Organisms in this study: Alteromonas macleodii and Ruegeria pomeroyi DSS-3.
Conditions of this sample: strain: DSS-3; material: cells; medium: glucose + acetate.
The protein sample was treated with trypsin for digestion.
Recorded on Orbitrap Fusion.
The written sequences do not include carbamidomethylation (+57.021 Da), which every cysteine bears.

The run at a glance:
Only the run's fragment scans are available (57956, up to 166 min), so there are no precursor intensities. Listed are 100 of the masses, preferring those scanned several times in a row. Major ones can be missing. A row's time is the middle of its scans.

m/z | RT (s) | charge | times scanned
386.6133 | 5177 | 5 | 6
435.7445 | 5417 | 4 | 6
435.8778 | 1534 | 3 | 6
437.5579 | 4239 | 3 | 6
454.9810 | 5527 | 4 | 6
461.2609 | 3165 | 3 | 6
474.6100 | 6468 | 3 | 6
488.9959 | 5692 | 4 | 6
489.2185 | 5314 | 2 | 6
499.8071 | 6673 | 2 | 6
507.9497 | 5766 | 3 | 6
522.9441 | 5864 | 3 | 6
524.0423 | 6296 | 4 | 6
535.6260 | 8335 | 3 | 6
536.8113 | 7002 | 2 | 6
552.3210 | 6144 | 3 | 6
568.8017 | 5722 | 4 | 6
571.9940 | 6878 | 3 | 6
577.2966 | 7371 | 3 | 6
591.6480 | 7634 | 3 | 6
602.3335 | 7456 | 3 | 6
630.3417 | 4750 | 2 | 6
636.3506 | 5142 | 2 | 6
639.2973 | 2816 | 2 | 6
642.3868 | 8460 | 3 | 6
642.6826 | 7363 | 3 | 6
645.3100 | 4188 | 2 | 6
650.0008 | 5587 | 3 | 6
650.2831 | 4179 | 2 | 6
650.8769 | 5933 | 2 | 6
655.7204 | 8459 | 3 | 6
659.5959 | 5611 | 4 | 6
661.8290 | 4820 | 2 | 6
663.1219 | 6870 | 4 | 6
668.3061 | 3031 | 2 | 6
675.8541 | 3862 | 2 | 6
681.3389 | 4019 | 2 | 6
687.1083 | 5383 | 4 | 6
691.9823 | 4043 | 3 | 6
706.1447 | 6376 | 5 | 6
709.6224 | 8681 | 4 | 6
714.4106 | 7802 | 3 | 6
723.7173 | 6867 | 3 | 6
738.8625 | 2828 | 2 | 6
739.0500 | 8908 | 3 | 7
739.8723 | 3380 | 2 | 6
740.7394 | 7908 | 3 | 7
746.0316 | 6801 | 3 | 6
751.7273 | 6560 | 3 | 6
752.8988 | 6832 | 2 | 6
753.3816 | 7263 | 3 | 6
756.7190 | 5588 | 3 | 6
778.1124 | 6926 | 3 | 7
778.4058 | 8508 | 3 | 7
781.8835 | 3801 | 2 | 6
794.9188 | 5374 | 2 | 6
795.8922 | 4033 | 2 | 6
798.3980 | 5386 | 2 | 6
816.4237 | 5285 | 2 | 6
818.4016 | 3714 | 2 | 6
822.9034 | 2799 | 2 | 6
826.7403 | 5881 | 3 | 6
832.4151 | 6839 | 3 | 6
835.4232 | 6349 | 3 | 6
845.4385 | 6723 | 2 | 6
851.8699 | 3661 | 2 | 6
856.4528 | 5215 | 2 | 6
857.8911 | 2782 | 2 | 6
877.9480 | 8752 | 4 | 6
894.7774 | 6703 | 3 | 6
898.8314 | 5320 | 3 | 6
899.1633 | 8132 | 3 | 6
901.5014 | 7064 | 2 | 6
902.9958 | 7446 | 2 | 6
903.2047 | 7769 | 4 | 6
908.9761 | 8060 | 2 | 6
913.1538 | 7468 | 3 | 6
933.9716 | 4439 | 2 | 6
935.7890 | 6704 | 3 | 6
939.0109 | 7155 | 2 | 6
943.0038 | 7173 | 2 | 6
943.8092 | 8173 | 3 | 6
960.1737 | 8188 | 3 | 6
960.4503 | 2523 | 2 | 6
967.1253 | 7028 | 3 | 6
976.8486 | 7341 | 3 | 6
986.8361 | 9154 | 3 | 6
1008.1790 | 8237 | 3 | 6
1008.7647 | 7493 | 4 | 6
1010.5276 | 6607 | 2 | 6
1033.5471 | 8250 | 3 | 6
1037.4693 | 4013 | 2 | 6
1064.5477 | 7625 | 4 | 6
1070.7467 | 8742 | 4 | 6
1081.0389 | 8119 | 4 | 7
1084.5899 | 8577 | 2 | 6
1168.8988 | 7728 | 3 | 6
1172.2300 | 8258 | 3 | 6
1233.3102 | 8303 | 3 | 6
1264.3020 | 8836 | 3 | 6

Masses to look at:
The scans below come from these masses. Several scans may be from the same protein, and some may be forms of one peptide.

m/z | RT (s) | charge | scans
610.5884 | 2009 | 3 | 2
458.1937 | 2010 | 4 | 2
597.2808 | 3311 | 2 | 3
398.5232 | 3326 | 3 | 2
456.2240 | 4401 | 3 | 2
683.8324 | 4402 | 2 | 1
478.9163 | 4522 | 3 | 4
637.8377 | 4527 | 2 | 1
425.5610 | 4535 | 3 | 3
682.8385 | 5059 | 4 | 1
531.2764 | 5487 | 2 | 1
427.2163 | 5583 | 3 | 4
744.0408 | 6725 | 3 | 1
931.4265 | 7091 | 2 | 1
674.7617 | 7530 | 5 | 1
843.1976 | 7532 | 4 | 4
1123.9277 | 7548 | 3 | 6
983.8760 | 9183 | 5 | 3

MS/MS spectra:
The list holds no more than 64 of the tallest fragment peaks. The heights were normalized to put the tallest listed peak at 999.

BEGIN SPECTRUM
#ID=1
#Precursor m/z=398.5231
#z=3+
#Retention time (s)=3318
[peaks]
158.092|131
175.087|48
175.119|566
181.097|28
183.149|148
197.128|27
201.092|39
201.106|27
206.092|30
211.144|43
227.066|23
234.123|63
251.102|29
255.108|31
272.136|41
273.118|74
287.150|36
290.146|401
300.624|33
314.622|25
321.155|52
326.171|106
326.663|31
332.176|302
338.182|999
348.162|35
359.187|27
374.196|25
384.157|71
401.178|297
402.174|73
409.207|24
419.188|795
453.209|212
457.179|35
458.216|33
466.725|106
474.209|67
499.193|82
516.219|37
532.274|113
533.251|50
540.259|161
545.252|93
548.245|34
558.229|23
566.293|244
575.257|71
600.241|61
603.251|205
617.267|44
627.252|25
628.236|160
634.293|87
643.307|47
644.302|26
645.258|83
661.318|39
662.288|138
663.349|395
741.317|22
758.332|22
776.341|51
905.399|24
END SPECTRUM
Annotation: y1-NH3 = 158.092, y1 = 175.119, y3-H2O^2+ = 201.092, a2 = 234.123, y2-H2O = 272.136, y2-NH3 = 273.118, y2 = 290.146, y3-H2O = 401.178, y3 = 419.188, y7-NH3^2+ = 458.216, y7^2+ = 466.725, b4-NH3 = 516.219, y4 = 532.274, b4 = 533.251, y8^2+ = 540.259, internal FRDE = 548.245, a5 = 634.293, y5-H2O = 643.307, b5-NH3 = 645.258, y5 = 661.318, b5 = 662.288, y6-H2O = 758.332, y6 = 776.341
Interpretation: NFRDEIEDR
Confidence: secure
Alternatives: none
Source protein: NADH-quinone oxidoreductase subunit F (nuoF, Q5LPS2)

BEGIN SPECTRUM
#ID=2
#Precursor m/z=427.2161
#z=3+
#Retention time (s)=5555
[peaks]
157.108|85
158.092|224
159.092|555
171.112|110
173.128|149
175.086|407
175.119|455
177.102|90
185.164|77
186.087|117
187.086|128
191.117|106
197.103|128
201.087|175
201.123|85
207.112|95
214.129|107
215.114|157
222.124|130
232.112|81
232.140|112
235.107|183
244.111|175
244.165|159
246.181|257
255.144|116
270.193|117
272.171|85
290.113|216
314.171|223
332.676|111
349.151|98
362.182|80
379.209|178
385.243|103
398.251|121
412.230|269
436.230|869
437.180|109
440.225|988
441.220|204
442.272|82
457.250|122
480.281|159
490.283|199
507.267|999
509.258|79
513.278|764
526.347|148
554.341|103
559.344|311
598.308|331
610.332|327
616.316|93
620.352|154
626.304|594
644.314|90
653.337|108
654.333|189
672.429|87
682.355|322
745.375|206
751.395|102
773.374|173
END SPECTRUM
Annotation: y1-H2O = 157.108, y1-NH3 = 158.092, Imm-W = 159.092, y1 = 175.119, b2-NH3 = 197.103, b2 = 214.129, y2-NH3 = 215.114, y2 = 232.140, y3-NH3 = 362.182, y3 = 379.209, a4 = 412.230, y4 = 436.230, b4 = 440.225, y5 = 507.267, a5 = 598.308, b5 = 626.304, y6 = 654.333, a6 = 745.375, b6 = 773.374
Interpretation: RGPEWFAGFGR
Confidence: secure
Alternatives: none
Source protein: NADH-quinone oxidoreductase subunit F (nuoF, Q5LPS2)

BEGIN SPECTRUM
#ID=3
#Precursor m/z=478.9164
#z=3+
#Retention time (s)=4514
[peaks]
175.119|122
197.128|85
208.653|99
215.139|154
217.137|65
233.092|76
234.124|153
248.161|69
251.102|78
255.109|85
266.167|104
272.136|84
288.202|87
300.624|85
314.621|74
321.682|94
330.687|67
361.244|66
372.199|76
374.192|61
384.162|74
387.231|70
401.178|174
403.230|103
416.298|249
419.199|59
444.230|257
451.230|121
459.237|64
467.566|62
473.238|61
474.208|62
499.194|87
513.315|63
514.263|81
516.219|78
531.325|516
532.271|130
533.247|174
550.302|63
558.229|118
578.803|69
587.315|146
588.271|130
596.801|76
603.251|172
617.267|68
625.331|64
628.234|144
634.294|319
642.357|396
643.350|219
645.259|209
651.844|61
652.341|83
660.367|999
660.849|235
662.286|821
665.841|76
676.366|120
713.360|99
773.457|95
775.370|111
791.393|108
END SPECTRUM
Against scan 1, the neutral mass is about 241.18 Da heavier. Recurring here: scan 1's b4 and b5. Moved by the same mass, divided by the ion's charge: scan 1's y1 to 416.298 (y3 here), y2 to 531.325 (y4 here), y3 to 660.367 (y5 here), y4 to 773.457 (y6 here), y7^2+ to 587.315 (y9^2+ here).
Annotation: y3^2+ = 208.653, a2 = 234.124, y4^2+ = 266.167, internal RD = 272.136, y5-H2O^2+ = 321.682, y5^2+ = 330.687, y6^2+ = 387.231, internal RDE = 401.178, y3 = 416.298, precursor-NH3^3+ = 473.238, y4-H2O = 513.315, internal RDEI = 514.263, b4-NH3 = 516.219, y4 = 531.325, b4 = 533.247, y9-NH3^2+ = 578.803, y9^2+ = 587.315, b9^2+ = 588.271, a5 = 634.294, y5-H2O = 642.357, b5-NH3 = 645.259, y10-H2O^2+ = 651.844, y10-NH3^2+ = 652.341, y5 = 660.367, y10^2+ = 660.849, b5 = 662.286, y6 = 773.457, b6 = 775.370
Interpretation: NFRDEIEDRIK
Confidence: secure
Alternatives: none
Source protein: NADH-quinone oxidoreductase subunit F (nuoF, Q5LPS2)

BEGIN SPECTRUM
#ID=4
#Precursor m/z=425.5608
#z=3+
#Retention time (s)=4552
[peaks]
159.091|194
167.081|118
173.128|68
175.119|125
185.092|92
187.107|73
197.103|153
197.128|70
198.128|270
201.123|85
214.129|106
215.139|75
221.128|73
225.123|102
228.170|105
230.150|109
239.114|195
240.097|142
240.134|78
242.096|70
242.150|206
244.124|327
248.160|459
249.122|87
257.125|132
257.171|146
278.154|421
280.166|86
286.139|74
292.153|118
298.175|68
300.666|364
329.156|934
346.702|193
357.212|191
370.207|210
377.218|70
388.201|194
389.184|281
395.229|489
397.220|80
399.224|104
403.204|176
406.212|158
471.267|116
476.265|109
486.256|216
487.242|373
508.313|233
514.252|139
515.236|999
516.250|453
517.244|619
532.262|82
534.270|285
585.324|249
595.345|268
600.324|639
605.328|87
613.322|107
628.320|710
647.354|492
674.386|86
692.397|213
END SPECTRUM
Annotation: Imm-W = 159.091, b2-NH3 = 197.103, b2 = 214.129, internal IQ = 242.150, internal QQ = 257.125, y2 = 278.154, b3 = 329.156, internal IQQ = 370.207, y3-H2O = 388.201, y3-NH3 = 389.184, y3 = 406.212, a4 = 487.242, b4 = 515.236, y4-NH3 = 517.244, y4 = 534.270, y9-H2O^2+ = 600.324, b5 = 628.320, y5 = 647.354
Interpretation: GRDWIIQQMK
Confidence: secure
Alternatives: none
Source protein: NADH-quinone oxidoreductase subunit F (nuoF, Q5LPS2)
Apparently also in the isolation window: VKELDPSIFTK (3+, m/z 426.24): b2 = 228.170, y2 = 248.160, b3 = 357.212, y3 = 395.229, y4 = 508.313, b5 = 585.324, y5 = 595.345, y6 = 692.397

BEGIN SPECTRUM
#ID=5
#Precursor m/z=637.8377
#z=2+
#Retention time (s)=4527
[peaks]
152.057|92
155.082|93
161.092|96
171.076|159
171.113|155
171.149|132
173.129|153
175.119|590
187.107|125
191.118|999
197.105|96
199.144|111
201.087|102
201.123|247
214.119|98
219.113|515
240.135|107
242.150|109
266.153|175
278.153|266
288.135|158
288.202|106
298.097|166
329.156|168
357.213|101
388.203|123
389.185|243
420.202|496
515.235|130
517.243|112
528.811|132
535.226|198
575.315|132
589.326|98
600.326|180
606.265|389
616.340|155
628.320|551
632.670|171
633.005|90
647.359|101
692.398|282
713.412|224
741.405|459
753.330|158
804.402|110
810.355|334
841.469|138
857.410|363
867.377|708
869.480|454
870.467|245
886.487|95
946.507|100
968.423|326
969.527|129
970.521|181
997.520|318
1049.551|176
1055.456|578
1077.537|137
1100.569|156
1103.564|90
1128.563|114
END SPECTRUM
The same neutral mass as scan 4, at another charge and at about the same time. Recurring here: that scan's b3, b4, b5, y2 and y5.
Annotation: b2-NH3 = 197.105, y2 = 278.153, b3 = 329.156, y3-H2O = 388.203, y3-NH3 = 389.185, b4 = 515.235, y4-NH3 = 517.243, y9-H2O^2+ = 600.326, b5 = 628.320, y5 = 647.359, a6 = 713.412, b6 = 741.405, y7 = 946.507, a8 = 969.527, b8 = 997.520, a9 = 1100.569, b9 = 1128.563
Interpretation: GRDWIIQQMK
Confidence: secure
Alternatives: none
Source protein: NADH-quinone oxidoreductase subunit F (nuoF, Q5LPS2)
Apparently also in the isolation window: AFSTGGFADMNR (2+, m/z 637.28): y1 = 175.119, b2 = 219.113, y3 = 420.202, y4 = 535.226, y5 = 606.265, y6 = 753.330, y7 = 810.355, y8 = 867.377, y9 = 968.423, y10 = 1055.456

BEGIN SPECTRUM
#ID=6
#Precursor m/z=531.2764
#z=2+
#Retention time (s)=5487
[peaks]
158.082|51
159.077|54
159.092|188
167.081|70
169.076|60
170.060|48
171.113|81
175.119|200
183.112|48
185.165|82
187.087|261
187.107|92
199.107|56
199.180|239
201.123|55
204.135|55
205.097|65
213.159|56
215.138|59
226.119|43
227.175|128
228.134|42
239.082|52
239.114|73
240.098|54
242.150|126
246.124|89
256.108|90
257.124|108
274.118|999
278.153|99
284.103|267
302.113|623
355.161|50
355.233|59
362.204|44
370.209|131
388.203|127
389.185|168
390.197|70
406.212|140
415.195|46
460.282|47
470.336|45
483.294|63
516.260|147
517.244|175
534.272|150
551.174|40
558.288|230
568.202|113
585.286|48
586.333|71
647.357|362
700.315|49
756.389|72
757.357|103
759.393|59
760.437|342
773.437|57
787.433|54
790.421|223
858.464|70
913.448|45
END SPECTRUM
Compared with scan 4, the neutral mass is about 213.12 Da lighter. Shared peaks include that scan's y2, y3, y4 and y5. Moved by the same mass: that scan's b4 to 302.113 (b2 here), b5 to 415.195 (b3 here).
Annotation: Imm-W = 159.092, internal II-CO = 199.180, internal II = 227.175, internal IQ = 242.150, internal QQ = 257.124, a2 = 274.118, y2 = 278.153, b2-H2O = 284.103, b2 = 302.113, internal IIQ = 355.233, internal IQQ = 370.209, y3-H2O = 388.203, y3-NH3 = 389.185, y3 = 406.212, b3 = 415.195, internal IIQQ = 483.294, y4-H2O = 516.260, y4-NH3 = 517.244, y4 = 534.272, y5 = 647.357, y6 = 760.437
Interpretation: DWIIQQMK
Confidence: secure
Alternatives: none
Source protein: NADH-quinone oxidoreductase subunit F (nuoF, Q5LPS2)

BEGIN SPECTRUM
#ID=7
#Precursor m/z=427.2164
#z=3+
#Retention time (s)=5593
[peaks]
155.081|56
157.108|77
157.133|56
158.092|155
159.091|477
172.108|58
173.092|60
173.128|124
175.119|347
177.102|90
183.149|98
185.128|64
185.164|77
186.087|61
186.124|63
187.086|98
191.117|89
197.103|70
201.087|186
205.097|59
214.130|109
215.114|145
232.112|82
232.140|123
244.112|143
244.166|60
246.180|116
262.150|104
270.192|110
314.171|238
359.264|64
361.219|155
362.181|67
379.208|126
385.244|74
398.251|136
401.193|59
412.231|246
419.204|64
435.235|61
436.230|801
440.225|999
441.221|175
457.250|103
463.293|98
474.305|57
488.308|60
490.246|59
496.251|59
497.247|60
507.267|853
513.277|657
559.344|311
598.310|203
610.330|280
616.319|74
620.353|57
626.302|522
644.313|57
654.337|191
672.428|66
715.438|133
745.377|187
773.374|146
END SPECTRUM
Same precursor as scan 2. Recurring here: that scan's b5, b6, y1, y2, y3, y4, y5 and y6.
Annotation: internal GP = 155.081, y1-H2O = 157.108, y1-NH3 = 158.092, Imm-W = 159.091, y1 = 175.119, internal GF-CO = 177.102, b2-NH3 = 197.103, internal GF = 205.097, b2 = 214.130, y2-NH3 = 215.114, y2 = 232.140, y3-NH3 = 362.181, y3 = 379.208, a4 = 412.231, y4-NH3 = 419.204, y4 = 436.230, b4 = 440.225, y5 = 507.267, a5 = 598.310, b5 = 626.302, y6 = 654.337, a6 = 745.377, b6 = 773.374
Interpretation: RGPEWFAGFGR
Confidence: secure
Alternatives: none
Source protein: NADH-quinone oxidoreductase subunit F (nuoF, Q5LPS2)

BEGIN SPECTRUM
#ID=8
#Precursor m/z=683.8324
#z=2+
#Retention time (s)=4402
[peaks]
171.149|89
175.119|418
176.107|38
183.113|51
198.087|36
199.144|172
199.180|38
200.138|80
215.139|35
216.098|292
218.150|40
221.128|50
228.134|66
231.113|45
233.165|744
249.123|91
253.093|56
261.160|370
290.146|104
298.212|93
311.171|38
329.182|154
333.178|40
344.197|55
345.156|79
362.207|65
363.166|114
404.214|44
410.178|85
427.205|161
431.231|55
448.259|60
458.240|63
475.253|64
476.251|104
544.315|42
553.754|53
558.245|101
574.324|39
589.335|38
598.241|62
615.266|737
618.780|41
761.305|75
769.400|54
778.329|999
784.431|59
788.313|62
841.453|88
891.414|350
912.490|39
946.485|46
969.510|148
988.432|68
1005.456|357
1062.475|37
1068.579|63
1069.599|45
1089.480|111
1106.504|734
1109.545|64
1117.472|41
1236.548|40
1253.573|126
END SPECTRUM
Annotation: y1 = 175.119, internal TN-H2O = 198.087, internal NL-CO = 200.138, internal TN = 216.098, internal FT-CO = 221.128, internal NL = 228.134, internal FT-H2O = 231.113, a2 = 233.165, internal FT = 249.123, internal HD = 253.093, b2 = 261.160, y2 = 290.146, internal TNL-H2O = 311.171, internal TNL = 329.182, b3-H2O = 344.197, internal FTN-H2O = 345.156, b3 = 362.207, internal FTN = 363.166, y3-NH3 = 410.178, y3 = 427.205, b4-H2O = 458.240, b4 = 476.251, y9^2+ = 553.754, y4 = 558.245, b5 = 589.335, y5-NH3 = 598.241, y5 = 615.266, y10-NH3^2+ = 618.780, y6-NH3 = 761.305, y6 = 778.329, y7 = 891.414, y8-NH3 = 988.432, y8 = 1005.456, y9-NH3 = 1089.480, y9 = 1106.504, y10-NH3 = 1236.548, y10 = 1253.573
Interpretation: IFTNLYGMHDR
Confidence: secure
Alternatives: none
Source protein: NADH-quinone oxidoreductase subunit F (nuoF, Q5LPS2)
Apparently also in the isolation window: AAGTYEGYKYGDSLVAAGEK (3+, m/z 684.00): y3 = 333.178, y4 = 404.214, y5 = 475.253, y10 = 946.485, y11 = 1109.545

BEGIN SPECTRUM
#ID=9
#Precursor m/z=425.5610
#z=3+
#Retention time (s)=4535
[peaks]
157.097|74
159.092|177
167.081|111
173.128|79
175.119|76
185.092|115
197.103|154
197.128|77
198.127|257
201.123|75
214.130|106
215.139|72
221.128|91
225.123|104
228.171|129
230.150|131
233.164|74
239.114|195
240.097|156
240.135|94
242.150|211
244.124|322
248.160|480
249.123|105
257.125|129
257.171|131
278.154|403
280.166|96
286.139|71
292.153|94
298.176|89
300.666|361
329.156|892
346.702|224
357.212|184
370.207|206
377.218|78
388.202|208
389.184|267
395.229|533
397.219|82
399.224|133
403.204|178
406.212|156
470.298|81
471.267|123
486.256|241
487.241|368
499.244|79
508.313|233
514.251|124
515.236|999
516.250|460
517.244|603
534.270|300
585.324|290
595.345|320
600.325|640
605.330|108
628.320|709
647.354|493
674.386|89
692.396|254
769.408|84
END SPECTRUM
Same neutral mass as scan 5, at another charge and at about the same time. The peaks in common include scan 5's b3, b4, b5, y2 and y5.
Annotation: Imm-W = 159.092, b2-NH3 = 197.103, b2 = 214.130, internal IQ = 242.150, internal QQ = 257.125, y2 = 278.154, b3 = 329.156, internal IQQ = 370.207, y3-H2O = 388.202, y3-NH3 = 389.184, y3 = 406.212, a4 = 487.241, b4 = 515.236, y4-NH3 = 517.244, y4 = 534.270, y9-H2O^2+ = 600.325, b5 = 628.320, y5 = 647.354
Interpretation: GRDWIIQQMK
Confidence: secure
Alternatives: none
Source protein: NADH-quinone oxidoreductase subunit F (nuoF, Q5LPS2)
Apparently also in the isolation window: VKELDPSIFTK (3+, m/z 426.24): b2 = 228.171, y2 = 248.160, b3 = 357.212, y3 = 395.229, b4 = 470.298, y4 = 508.313, b5 = 585.324, y5 = 595.345, y6 = 692.396, b7 = 769.408

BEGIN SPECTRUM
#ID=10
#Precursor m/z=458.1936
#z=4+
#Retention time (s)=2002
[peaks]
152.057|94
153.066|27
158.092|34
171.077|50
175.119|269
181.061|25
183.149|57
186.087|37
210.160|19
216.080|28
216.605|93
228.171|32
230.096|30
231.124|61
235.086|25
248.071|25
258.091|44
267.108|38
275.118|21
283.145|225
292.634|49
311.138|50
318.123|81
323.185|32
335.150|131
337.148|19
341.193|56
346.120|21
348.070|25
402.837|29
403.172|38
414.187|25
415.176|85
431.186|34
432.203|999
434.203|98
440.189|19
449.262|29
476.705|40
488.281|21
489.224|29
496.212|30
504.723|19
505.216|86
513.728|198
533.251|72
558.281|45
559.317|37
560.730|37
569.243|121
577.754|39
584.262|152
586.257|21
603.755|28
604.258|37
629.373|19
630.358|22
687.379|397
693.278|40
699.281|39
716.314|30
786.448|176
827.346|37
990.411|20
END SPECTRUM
Annotation: y1-NH3 = 158.092, y1 = 175.119, internal GQ = 186.087, y3^2+ = 216.605, internal PC-CO = 230.096, internal SC = 248.071, internal PC = 258.091, internal HE = 267.108, a2 = 283.145, b2 = 311.138, y2-NH3 = 318.123, y2 = 335.150, b8^3+ = 337.148, internal CGQ = 346.120, y3-NH3 = 415.176, y3 = 432.203, b7^2+ = 476.705, b8-H2O^2+ = 496.212, b8^2+ = 505.216, y4 = 533.251, b4-H2O = 558.281, b9-NH3^2+ = 560.730, b9^2+ = 569.243, y5 = 693.278
Interpretation: FYKHESCGQCTPCR
Confidence: secure
Alternatives: none
Source protein: NADH-quinone oxidoreductase subunit F (nuoF, Q5LPS2)
Apparently also in the isolation window: KVGAAIAER (2+, m/z 457.77): b2 = 228.171, y4 = 488.281, y5 = 559.317, y6 = 630.358, y7 = 687.379, y8 = 786.448

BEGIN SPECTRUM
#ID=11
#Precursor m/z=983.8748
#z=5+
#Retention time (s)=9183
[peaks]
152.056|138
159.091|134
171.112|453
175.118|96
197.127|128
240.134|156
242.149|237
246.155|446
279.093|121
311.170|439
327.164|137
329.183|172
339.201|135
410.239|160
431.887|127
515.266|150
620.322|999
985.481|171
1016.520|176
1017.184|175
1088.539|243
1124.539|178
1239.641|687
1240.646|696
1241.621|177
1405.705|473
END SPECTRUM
Annotation: none
Interpretation: unknown

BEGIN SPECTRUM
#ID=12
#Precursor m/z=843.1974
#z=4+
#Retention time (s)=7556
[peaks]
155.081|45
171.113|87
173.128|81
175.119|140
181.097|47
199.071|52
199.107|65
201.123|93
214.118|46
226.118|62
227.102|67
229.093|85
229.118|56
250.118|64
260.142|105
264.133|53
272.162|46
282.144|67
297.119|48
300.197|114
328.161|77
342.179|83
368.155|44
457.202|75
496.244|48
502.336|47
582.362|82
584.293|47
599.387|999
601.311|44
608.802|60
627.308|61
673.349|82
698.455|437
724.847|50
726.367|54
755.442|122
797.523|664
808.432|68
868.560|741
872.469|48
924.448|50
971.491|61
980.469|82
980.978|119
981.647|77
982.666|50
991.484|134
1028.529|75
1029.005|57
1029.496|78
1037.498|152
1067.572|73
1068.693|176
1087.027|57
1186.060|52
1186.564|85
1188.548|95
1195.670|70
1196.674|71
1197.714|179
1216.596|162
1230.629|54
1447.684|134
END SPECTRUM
Annotation: internal GL = 171.113, internal TV-CO = 173.128, y1 = 175.119, internal PT-H2O = 181.097, internal PT = 199.107, internal TV = 201.123, internal VN = 214.118, internal PAG = 226.118, internal NN = 229.093, internal VE = 229.118, b2 = 260.142, internal SIA = 272.162, y5^2+ = 300.197, internal VNN = 328.161, internal PPF = 342.179, internal NNVE = 457.202, y4 = 502.336, y5-NH3 = 582.362, b5-NH3 = 584.293, y5 = 599.387, b5 = 601.311, internal PTTVNN = 627.308, y6 = 698.455, y7 = 797.523, y8 = 868.560, b19^2+ = 980.469, b19^2+ isotope = 980.978, y9 = 981.647, b20^2+ = 1037.498, b11 = 1067.572, b21^2+ = 1087.027, b23-H2O^2+ = 1186.060, b23-NH3^2+ = 1186.564, y11 = 1197.714, b12 = 1230.629, b14 = 1447.684
Interpretation: MKPPFPAGAGLYGCPTTVNNVESIAVVPTILR
Confidence: secure
Alternatives: none
Source protein: NADH-quinone oxidoreductase subunit F (nuoF, Q5LPS2)

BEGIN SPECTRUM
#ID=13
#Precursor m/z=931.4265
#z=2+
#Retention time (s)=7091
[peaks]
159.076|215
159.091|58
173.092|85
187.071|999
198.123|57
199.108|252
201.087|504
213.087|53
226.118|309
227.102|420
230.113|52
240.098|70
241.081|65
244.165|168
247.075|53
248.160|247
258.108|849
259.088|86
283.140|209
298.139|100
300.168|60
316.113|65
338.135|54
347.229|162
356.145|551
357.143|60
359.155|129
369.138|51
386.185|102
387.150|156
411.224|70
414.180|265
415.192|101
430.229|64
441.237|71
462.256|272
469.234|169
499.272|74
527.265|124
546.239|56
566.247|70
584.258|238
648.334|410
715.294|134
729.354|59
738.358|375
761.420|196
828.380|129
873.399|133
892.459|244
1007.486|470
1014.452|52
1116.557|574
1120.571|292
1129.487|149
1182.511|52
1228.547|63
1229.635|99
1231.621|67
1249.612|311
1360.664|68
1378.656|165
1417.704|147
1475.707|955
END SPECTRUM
Annotation: a2 = 159.076, Imm-W = 159.091, internal EA-CO = 173.092, b2 = 187.071, internal EP-CO = 199.108, internal EA = 201.087, internal EP = 227.102, a3 = 230.113, b3-H2O = 240.098, internal DM = 247.075, y2 = 248.160, b3 = 258.108, internal AEP = 298.139, internal LW = 300.168, internal EPE-H2O = 338.135, y3 = 347.229, internal EPE = 356.145, a4 = 359.155, b4-H2O = 369.138, b4 = 387.150, y4 = 462.256, internal DMLW = 546.239, internal PEEID = 584.258, y5 = 648.334, internal PEEIDM = 715.294, y12-H2O^2+ = 729.354, y12^2+ = 738.358, y6 = 761.420, y7 = 892.459, y8 = 1007.486, y9 = 1120.571, y10 = 1249.612, y11 = 1378.656, y12 = 1475.707
Interpretation: GEAEPEEIDMLWDVTK
Confidence: secure
Alternatives: none
Source protein: NADH-quinone oxidoreductase subunit F (nuoF, Q5LPS2)
Apparently also in the isolation window: FAPQGMIPAELFEGEPK (2+, m/z 930.96): y2 = 244.165, y4 = 430.229, y10 = 1116.557, y11 = 1229.635, y13 = 1417.704

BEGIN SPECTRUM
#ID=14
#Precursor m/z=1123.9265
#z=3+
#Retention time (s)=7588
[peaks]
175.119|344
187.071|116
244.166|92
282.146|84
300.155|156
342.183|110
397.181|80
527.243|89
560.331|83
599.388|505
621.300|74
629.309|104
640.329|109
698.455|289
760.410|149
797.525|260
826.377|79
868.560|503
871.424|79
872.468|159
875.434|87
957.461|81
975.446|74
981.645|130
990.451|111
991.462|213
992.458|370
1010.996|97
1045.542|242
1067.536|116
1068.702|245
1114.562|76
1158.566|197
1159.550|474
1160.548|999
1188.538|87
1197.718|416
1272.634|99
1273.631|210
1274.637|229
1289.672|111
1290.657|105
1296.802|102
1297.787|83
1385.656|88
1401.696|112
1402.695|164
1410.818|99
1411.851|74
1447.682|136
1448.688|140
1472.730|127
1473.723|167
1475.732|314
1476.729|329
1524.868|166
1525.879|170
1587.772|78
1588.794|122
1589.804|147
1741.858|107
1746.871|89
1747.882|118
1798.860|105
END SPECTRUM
The same neutral mass as scan 12, in a different charge state. Recurring here: that scan's b14, y1, y5, y6, y7, y8, y9 and y11.
Annotation: y1 = 175.119, internal PTT-H2O = 282.146, internal PTT = 300.155, internal PPF = 342.183, y5 = 599.388, y6 = 698.455, y7 = 797.525, y8 = 868.560, y9 = 981.645, y11 = 1197.718, y13 = 1410.818, b14 = 1447.682, b14 isotope = 1448.688, b29-NH3^2+ = 1476.729, y14 = 1524.868, y14 isotope = 1525.879, b31-NH3^2+ = 1589.804
Interpretation: MKPPFPAGAGLYGCPTTVNNVESIAVVPTILR
Confidence: probable
Alternatives: none
Source protein: NADH-quinone oxidoreductase subunit F (nuoF, Q5LPS2)

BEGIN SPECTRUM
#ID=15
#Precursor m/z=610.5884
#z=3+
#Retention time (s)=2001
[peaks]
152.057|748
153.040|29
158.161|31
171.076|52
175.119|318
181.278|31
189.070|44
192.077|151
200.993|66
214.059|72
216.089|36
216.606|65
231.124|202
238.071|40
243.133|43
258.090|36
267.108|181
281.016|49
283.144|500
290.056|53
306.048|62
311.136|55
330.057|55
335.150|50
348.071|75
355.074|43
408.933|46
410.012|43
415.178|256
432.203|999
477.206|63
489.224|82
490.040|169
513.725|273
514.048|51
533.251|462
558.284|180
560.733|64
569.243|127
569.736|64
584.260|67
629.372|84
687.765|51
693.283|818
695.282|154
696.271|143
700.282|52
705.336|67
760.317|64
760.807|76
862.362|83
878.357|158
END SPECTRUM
Same neutral mass as scan 10, at another charge and at about the same time. The peaks in common include scan 10's b2, b9^2+, y1, y2, y3, y3^2+, y4 and y5.
Annotation: y1 = 175.119, y3^2+ = 216.606, internal PC = 258.090, internal HE = 267.108, a2 = 283.144, b2 = 311.136, y2 = 335.150, y3-NH3 = 415.178, y3 = 432.203, y4 = 533.251, b4-H2O = 558.284, b9-NH3^2+ = 560.733, b9^2+ = 569.243, y5 = 693.283, y11^2+ = 696.271, b5 = 705.336, y12^2+ = 760.317, y7 = 878.357
Interpretation: FYKHESCGQCTPCR
Confidence: secure
Alternatives: none
Source protein: NADH-quinone oxidoreductase subunit F (nuoF, Q5LPS2)

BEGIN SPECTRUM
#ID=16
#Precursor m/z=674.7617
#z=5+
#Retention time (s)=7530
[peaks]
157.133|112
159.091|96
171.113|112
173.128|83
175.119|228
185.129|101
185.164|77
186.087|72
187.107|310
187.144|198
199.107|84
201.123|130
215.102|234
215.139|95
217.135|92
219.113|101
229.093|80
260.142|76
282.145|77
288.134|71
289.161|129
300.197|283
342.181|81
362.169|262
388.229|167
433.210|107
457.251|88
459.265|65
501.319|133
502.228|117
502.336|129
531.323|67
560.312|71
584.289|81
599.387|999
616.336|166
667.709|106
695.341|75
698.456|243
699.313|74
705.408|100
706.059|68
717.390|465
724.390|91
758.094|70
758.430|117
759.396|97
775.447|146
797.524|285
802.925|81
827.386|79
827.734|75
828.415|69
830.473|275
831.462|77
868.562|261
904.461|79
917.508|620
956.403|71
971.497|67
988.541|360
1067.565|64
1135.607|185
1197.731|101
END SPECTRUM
Same neutral mass as scan 12, at another charge and at about the same time. The peaks in common include scan 12's b11, y1, y4, y5, y5^2+, y6, y7 and y8.
Annotation: y1 = 175.119, internal GAG = 186.087, b4-NH3^2+ = 219.113, b2 = 260.142, y5^2+ = 300.197, internal PPF = 342.181, y4 = 502.336, b5-NH3 = 584.289, y5 = 599.387, y6 = 698.456, y7 = 797.524, y8 = 868.562, b11 = 1067.565
Interpretation: MKPPFPAGAGLYGCPTTVNNVESIAVVPTILR
Confidence: probable
Alternatives: none
Source protein: NADH-quinone oxidoreductase subunit F (nuoF, Q5LPS2)
Apparently also in the isolation window: DVFASITDIVGGR (2+, m/z 675.36): b2 = 215.102, y3 = 289.161, b3 = 362.169, y4 = 388.229, b4 = 433.210, y7 = 717.390, y8 = 830.473, y9 = 917.508, y10 = 988.541, y11 = 1135.607

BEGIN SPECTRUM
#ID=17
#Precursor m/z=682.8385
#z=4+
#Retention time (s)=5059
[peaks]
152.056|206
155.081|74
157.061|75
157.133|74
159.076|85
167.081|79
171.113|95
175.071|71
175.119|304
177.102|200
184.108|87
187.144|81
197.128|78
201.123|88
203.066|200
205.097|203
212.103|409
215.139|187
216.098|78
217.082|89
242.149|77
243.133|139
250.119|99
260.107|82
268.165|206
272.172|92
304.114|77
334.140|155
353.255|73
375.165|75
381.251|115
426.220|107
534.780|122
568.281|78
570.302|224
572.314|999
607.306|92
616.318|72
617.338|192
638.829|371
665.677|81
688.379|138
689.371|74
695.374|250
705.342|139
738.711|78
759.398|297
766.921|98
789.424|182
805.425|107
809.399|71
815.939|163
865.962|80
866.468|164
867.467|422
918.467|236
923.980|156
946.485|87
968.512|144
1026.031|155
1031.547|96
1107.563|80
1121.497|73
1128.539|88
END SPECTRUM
Annotation: none
Interpretation: no reliable match

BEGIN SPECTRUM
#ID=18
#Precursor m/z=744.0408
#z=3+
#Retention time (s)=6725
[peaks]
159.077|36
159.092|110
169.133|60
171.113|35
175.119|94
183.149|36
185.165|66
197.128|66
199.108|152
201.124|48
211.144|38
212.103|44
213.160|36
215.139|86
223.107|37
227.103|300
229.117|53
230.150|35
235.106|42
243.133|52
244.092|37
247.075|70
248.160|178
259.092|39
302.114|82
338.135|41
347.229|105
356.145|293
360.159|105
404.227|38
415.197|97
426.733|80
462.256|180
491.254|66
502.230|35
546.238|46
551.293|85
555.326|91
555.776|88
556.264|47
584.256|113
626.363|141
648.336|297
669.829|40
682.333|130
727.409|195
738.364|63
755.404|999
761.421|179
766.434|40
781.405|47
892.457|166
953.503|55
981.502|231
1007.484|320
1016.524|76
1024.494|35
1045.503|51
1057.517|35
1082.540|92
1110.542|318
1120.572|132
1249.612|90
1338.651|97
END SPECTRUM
Against scan 13, the neutral mass is about 368.26 Da heavier. Recurring here: scan 13's y4, y5, y6, y7, y8, y9, y10 and y12^2+. Shifted by that mass: scan 13's b2 to 555.326 (b5 here), b3 to 626.363 (b6 here), b4 to 755.404 (b7 here).
Annotation: Imm-W = 159.092, a2 = 185.165, internal EP-CO = 199.108, internal VT = 201.124, b2 = 213.160, internal EI-CO = 215.139, internal EP = 227.103, internal ID = 229.117, y2-H2O = 230.150, internal EI = 243.133, internal DM = 247.075, y2 = 248.160, internal EE = 259.092, internal WD = 302.114, internal EPE-H2O = 338.135, y3 = 347.229, internal EPE = 356.145, internal IDM = 360.159, internal LWD = 415.197, b8^2+ = 426.733, y4 = 462.256, b9^2+ = 491.254, internal WDVT = 502.230, internal DMLW = 546.238, b5 = 555.326, b10^2+ = 555.776, internal PEEID = 584.256, b6 = 626.363, y5 = 648.336, b12^2+ = 669.829, a7 = 727.409, y12^2+ = 738.364, b7 = 755.404, y6 = 761.421, y7 = 892.457, a9 = 953.503, b9 = 981.502, y8 = 1007.484, b10 = 1110.542, y9 = 1120.572, y10 = 1249.612, b12 = 1338.651
Interpretation: LVRGEAEPEEIDMLWDVTK
Confidence: secure
Alternatives: none
Source protein: NADH-quinone oxidoreductase subunit F (nuoF, Q5LPS2)

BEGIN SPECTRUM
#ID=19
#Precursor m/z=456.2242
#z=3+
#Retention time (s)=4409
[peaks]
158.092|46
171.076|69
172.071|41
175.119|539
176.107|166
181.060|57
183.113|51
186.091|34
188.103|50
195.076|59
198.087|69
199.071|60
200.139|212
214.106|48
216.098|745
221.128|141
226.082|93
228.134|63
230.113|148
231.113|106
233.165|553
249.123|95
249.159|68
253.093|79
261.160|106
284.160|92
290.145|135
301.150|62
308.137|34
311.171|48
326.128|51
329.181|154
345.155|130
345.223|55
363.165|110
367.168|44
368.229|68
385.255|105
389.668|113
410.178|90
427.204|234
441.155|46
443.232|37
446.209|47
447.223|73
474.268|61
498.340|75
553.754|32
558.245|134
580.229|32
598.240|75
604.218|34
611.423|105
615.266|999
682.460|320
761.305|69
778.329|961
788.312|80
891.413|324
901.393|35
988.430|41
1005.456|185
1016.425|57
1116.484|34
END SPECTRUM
The same neutral mass as scan 8, at another charge and at about the same time. Recurring here: that scan's y2, y3, y4, y5, y6, y7, y8 and y9^2+.
Annotation: y1-NH3 = 158.092, y1 = 175.119, internal TN-CO = 188.103, internal TN-H2O = 198.087, internal NL-CO = 200.139, y3^2+ = 214.106, internal TN = 216.098, internal FT-CO = 221.128, internal NL = 228.134, internal FT-H2O = 231.113, a2 = 233.165, internal FT = 249.123, internal HD = 253.093, b2 = 261.160, y2 = 290.145, y5^2+ = 308.137, internal TNL-H2O = 311.171, internal GMH = 326.128, internal TNL = 329.181, internal FTN-H2O = 345.155, internal FTN = 363.165, y6^2+ = 389.668, y3-NH3 = 410.178, y3 = 427.204, internal GMHD = 441.155, y7^2+ = 446.209, y9^2+ = 553.754, y4 = 558.245, y5-NH3 = 598.240, y5 = 615.266, y6-NH3 = 761.305, y6 = 778.329, y7 = 891.413, y8-NH3 = 988.430, y8 = 1005.456
Interpretation: IFTNLYGMHDR
Confidence: secure
Alternatives: none
Source protein: NADH-quinone oxidoreductase subunit F (nuoF, Q5LPS2)

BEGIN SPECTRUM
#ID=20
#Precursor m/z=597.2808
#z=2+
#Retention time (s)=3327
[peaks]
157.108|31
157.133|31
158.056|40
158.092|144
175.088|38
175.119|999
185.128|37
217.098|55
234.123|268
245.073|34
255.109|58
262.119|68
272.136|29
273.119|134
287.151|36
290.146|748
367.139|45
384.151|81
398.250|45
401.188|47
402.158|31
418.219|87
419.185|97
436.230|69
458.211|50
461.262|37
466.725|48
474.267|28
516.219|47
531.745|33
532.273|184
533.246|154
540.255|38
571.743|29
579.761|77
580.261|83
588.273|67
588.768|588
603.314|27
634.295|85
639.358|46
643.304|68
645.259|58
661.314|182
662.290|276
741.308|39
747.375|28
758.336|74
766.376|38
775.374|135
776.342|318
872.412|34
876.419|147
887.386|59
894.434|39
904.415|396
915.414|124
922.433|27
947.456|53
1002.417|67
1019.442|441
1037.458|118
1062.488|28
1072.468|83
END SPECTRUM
The same neutral mass as scan 1, in a different charge state and at about the same time. Recurring here: that scan's y1, y2, y3, y4, y5, y6, y7^2+ and y8^2+.
Annotation: y1-H2O = 157.108, y1-NH3 = 158.092, y1 = 175.119, a2 = 234.123, b2 = 262.119, y2-H2O = 272.136, y2-NH3 = 273.119, y2 = 290.146, y3-NH3 = 402.158, b3 = 418.219, y3 = 419.185, y7-NH3^2+ = 458.211, y7^2+ = 466.725, b4-NH3 = 516.219, y8-NH3^2+ = 531.745, y4 = 532.273, b4 = 533.246, y8^2+ = 540.255, precursor-H2O^2+ = 588.273, precursor-NH3^2+ = 588.768, a5 = 634.295, y5-H2O = 643.304, b5-NH3 = 645.259, y5 = 661.314, b5 = 662.290, a6 = 747.375, b6 = 775.374, y6 = 776.342, a7 = 876.419, b7-NH3 = 887.386, b7 = 904.415, y7-NH3 = 915.414, b8-NH3 = 1002.417, b8 = 1019.442, y8-NH3 = 1062.488
Interpretation: NFRDEIEDR
Confidence: secure
Alternatives: none
Source protein: NADH-quinone oxidoreductase subunit F (nuoF, Q5LPS2)

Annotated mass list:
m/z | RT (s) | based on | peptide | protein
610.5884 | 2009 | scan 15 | FYKHESCGQCTPCR | nuoF
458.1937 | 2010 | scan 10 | FYKHESCGQCTPCR | nuoF
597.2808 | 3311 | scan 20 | NFRDEIEDR | nuoF
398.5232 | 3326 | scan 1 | NFRDEIEDR | nuoF
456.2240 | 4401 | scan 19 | IFTNLYGMHDR | nuoF
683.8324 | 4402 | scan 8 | IFTNLYGMHDR | nuoF
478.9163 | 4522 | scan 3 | NFRDEIEDRIK | nuoF
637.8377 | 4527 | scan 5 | GRDWIIQQMK | nuoF
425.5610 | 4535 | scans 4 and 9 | GRDWIIQQMK | nuoF
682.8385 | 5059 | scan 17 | no label | -
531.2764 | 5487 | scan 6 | DWIIQQMK | nuoF
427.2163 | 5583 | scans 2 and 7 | RGPEWFAGFGR | nuoF
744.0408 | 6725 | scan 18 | LVRGEAEPEEIDMLWDVTK | nuoF
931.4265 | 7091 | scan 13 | GEAEPEEIDMLWDVTK | nuoF
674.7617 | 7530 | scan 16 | MKPPFPAGAGLYGCPTTVNNVESIAVVPTILR | nuoF
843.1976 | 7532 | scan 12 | MKPPFPAGAGLYGCPTTVNNVESIAVVPTILR | nuoF
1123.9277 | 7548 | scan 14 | MKPPFPAGAGLYGCPTTVNNVESIAVVPTILR | nuoF
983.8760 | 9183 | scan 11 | no label | -

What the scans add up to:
- Scans 1, 2, 3, 4, 5, 6, 7, 8, 9, 10, 12, 13, 14, 15, 16, 18, 19 and 20: 10 peptides of NADH-quinone oxidoreductase subunit F (nuoF, Q5LPS2). These scans cover residues 8-18, 39-48, 192-234, 341-354, 367-385 and 409-419 of its 432 residues.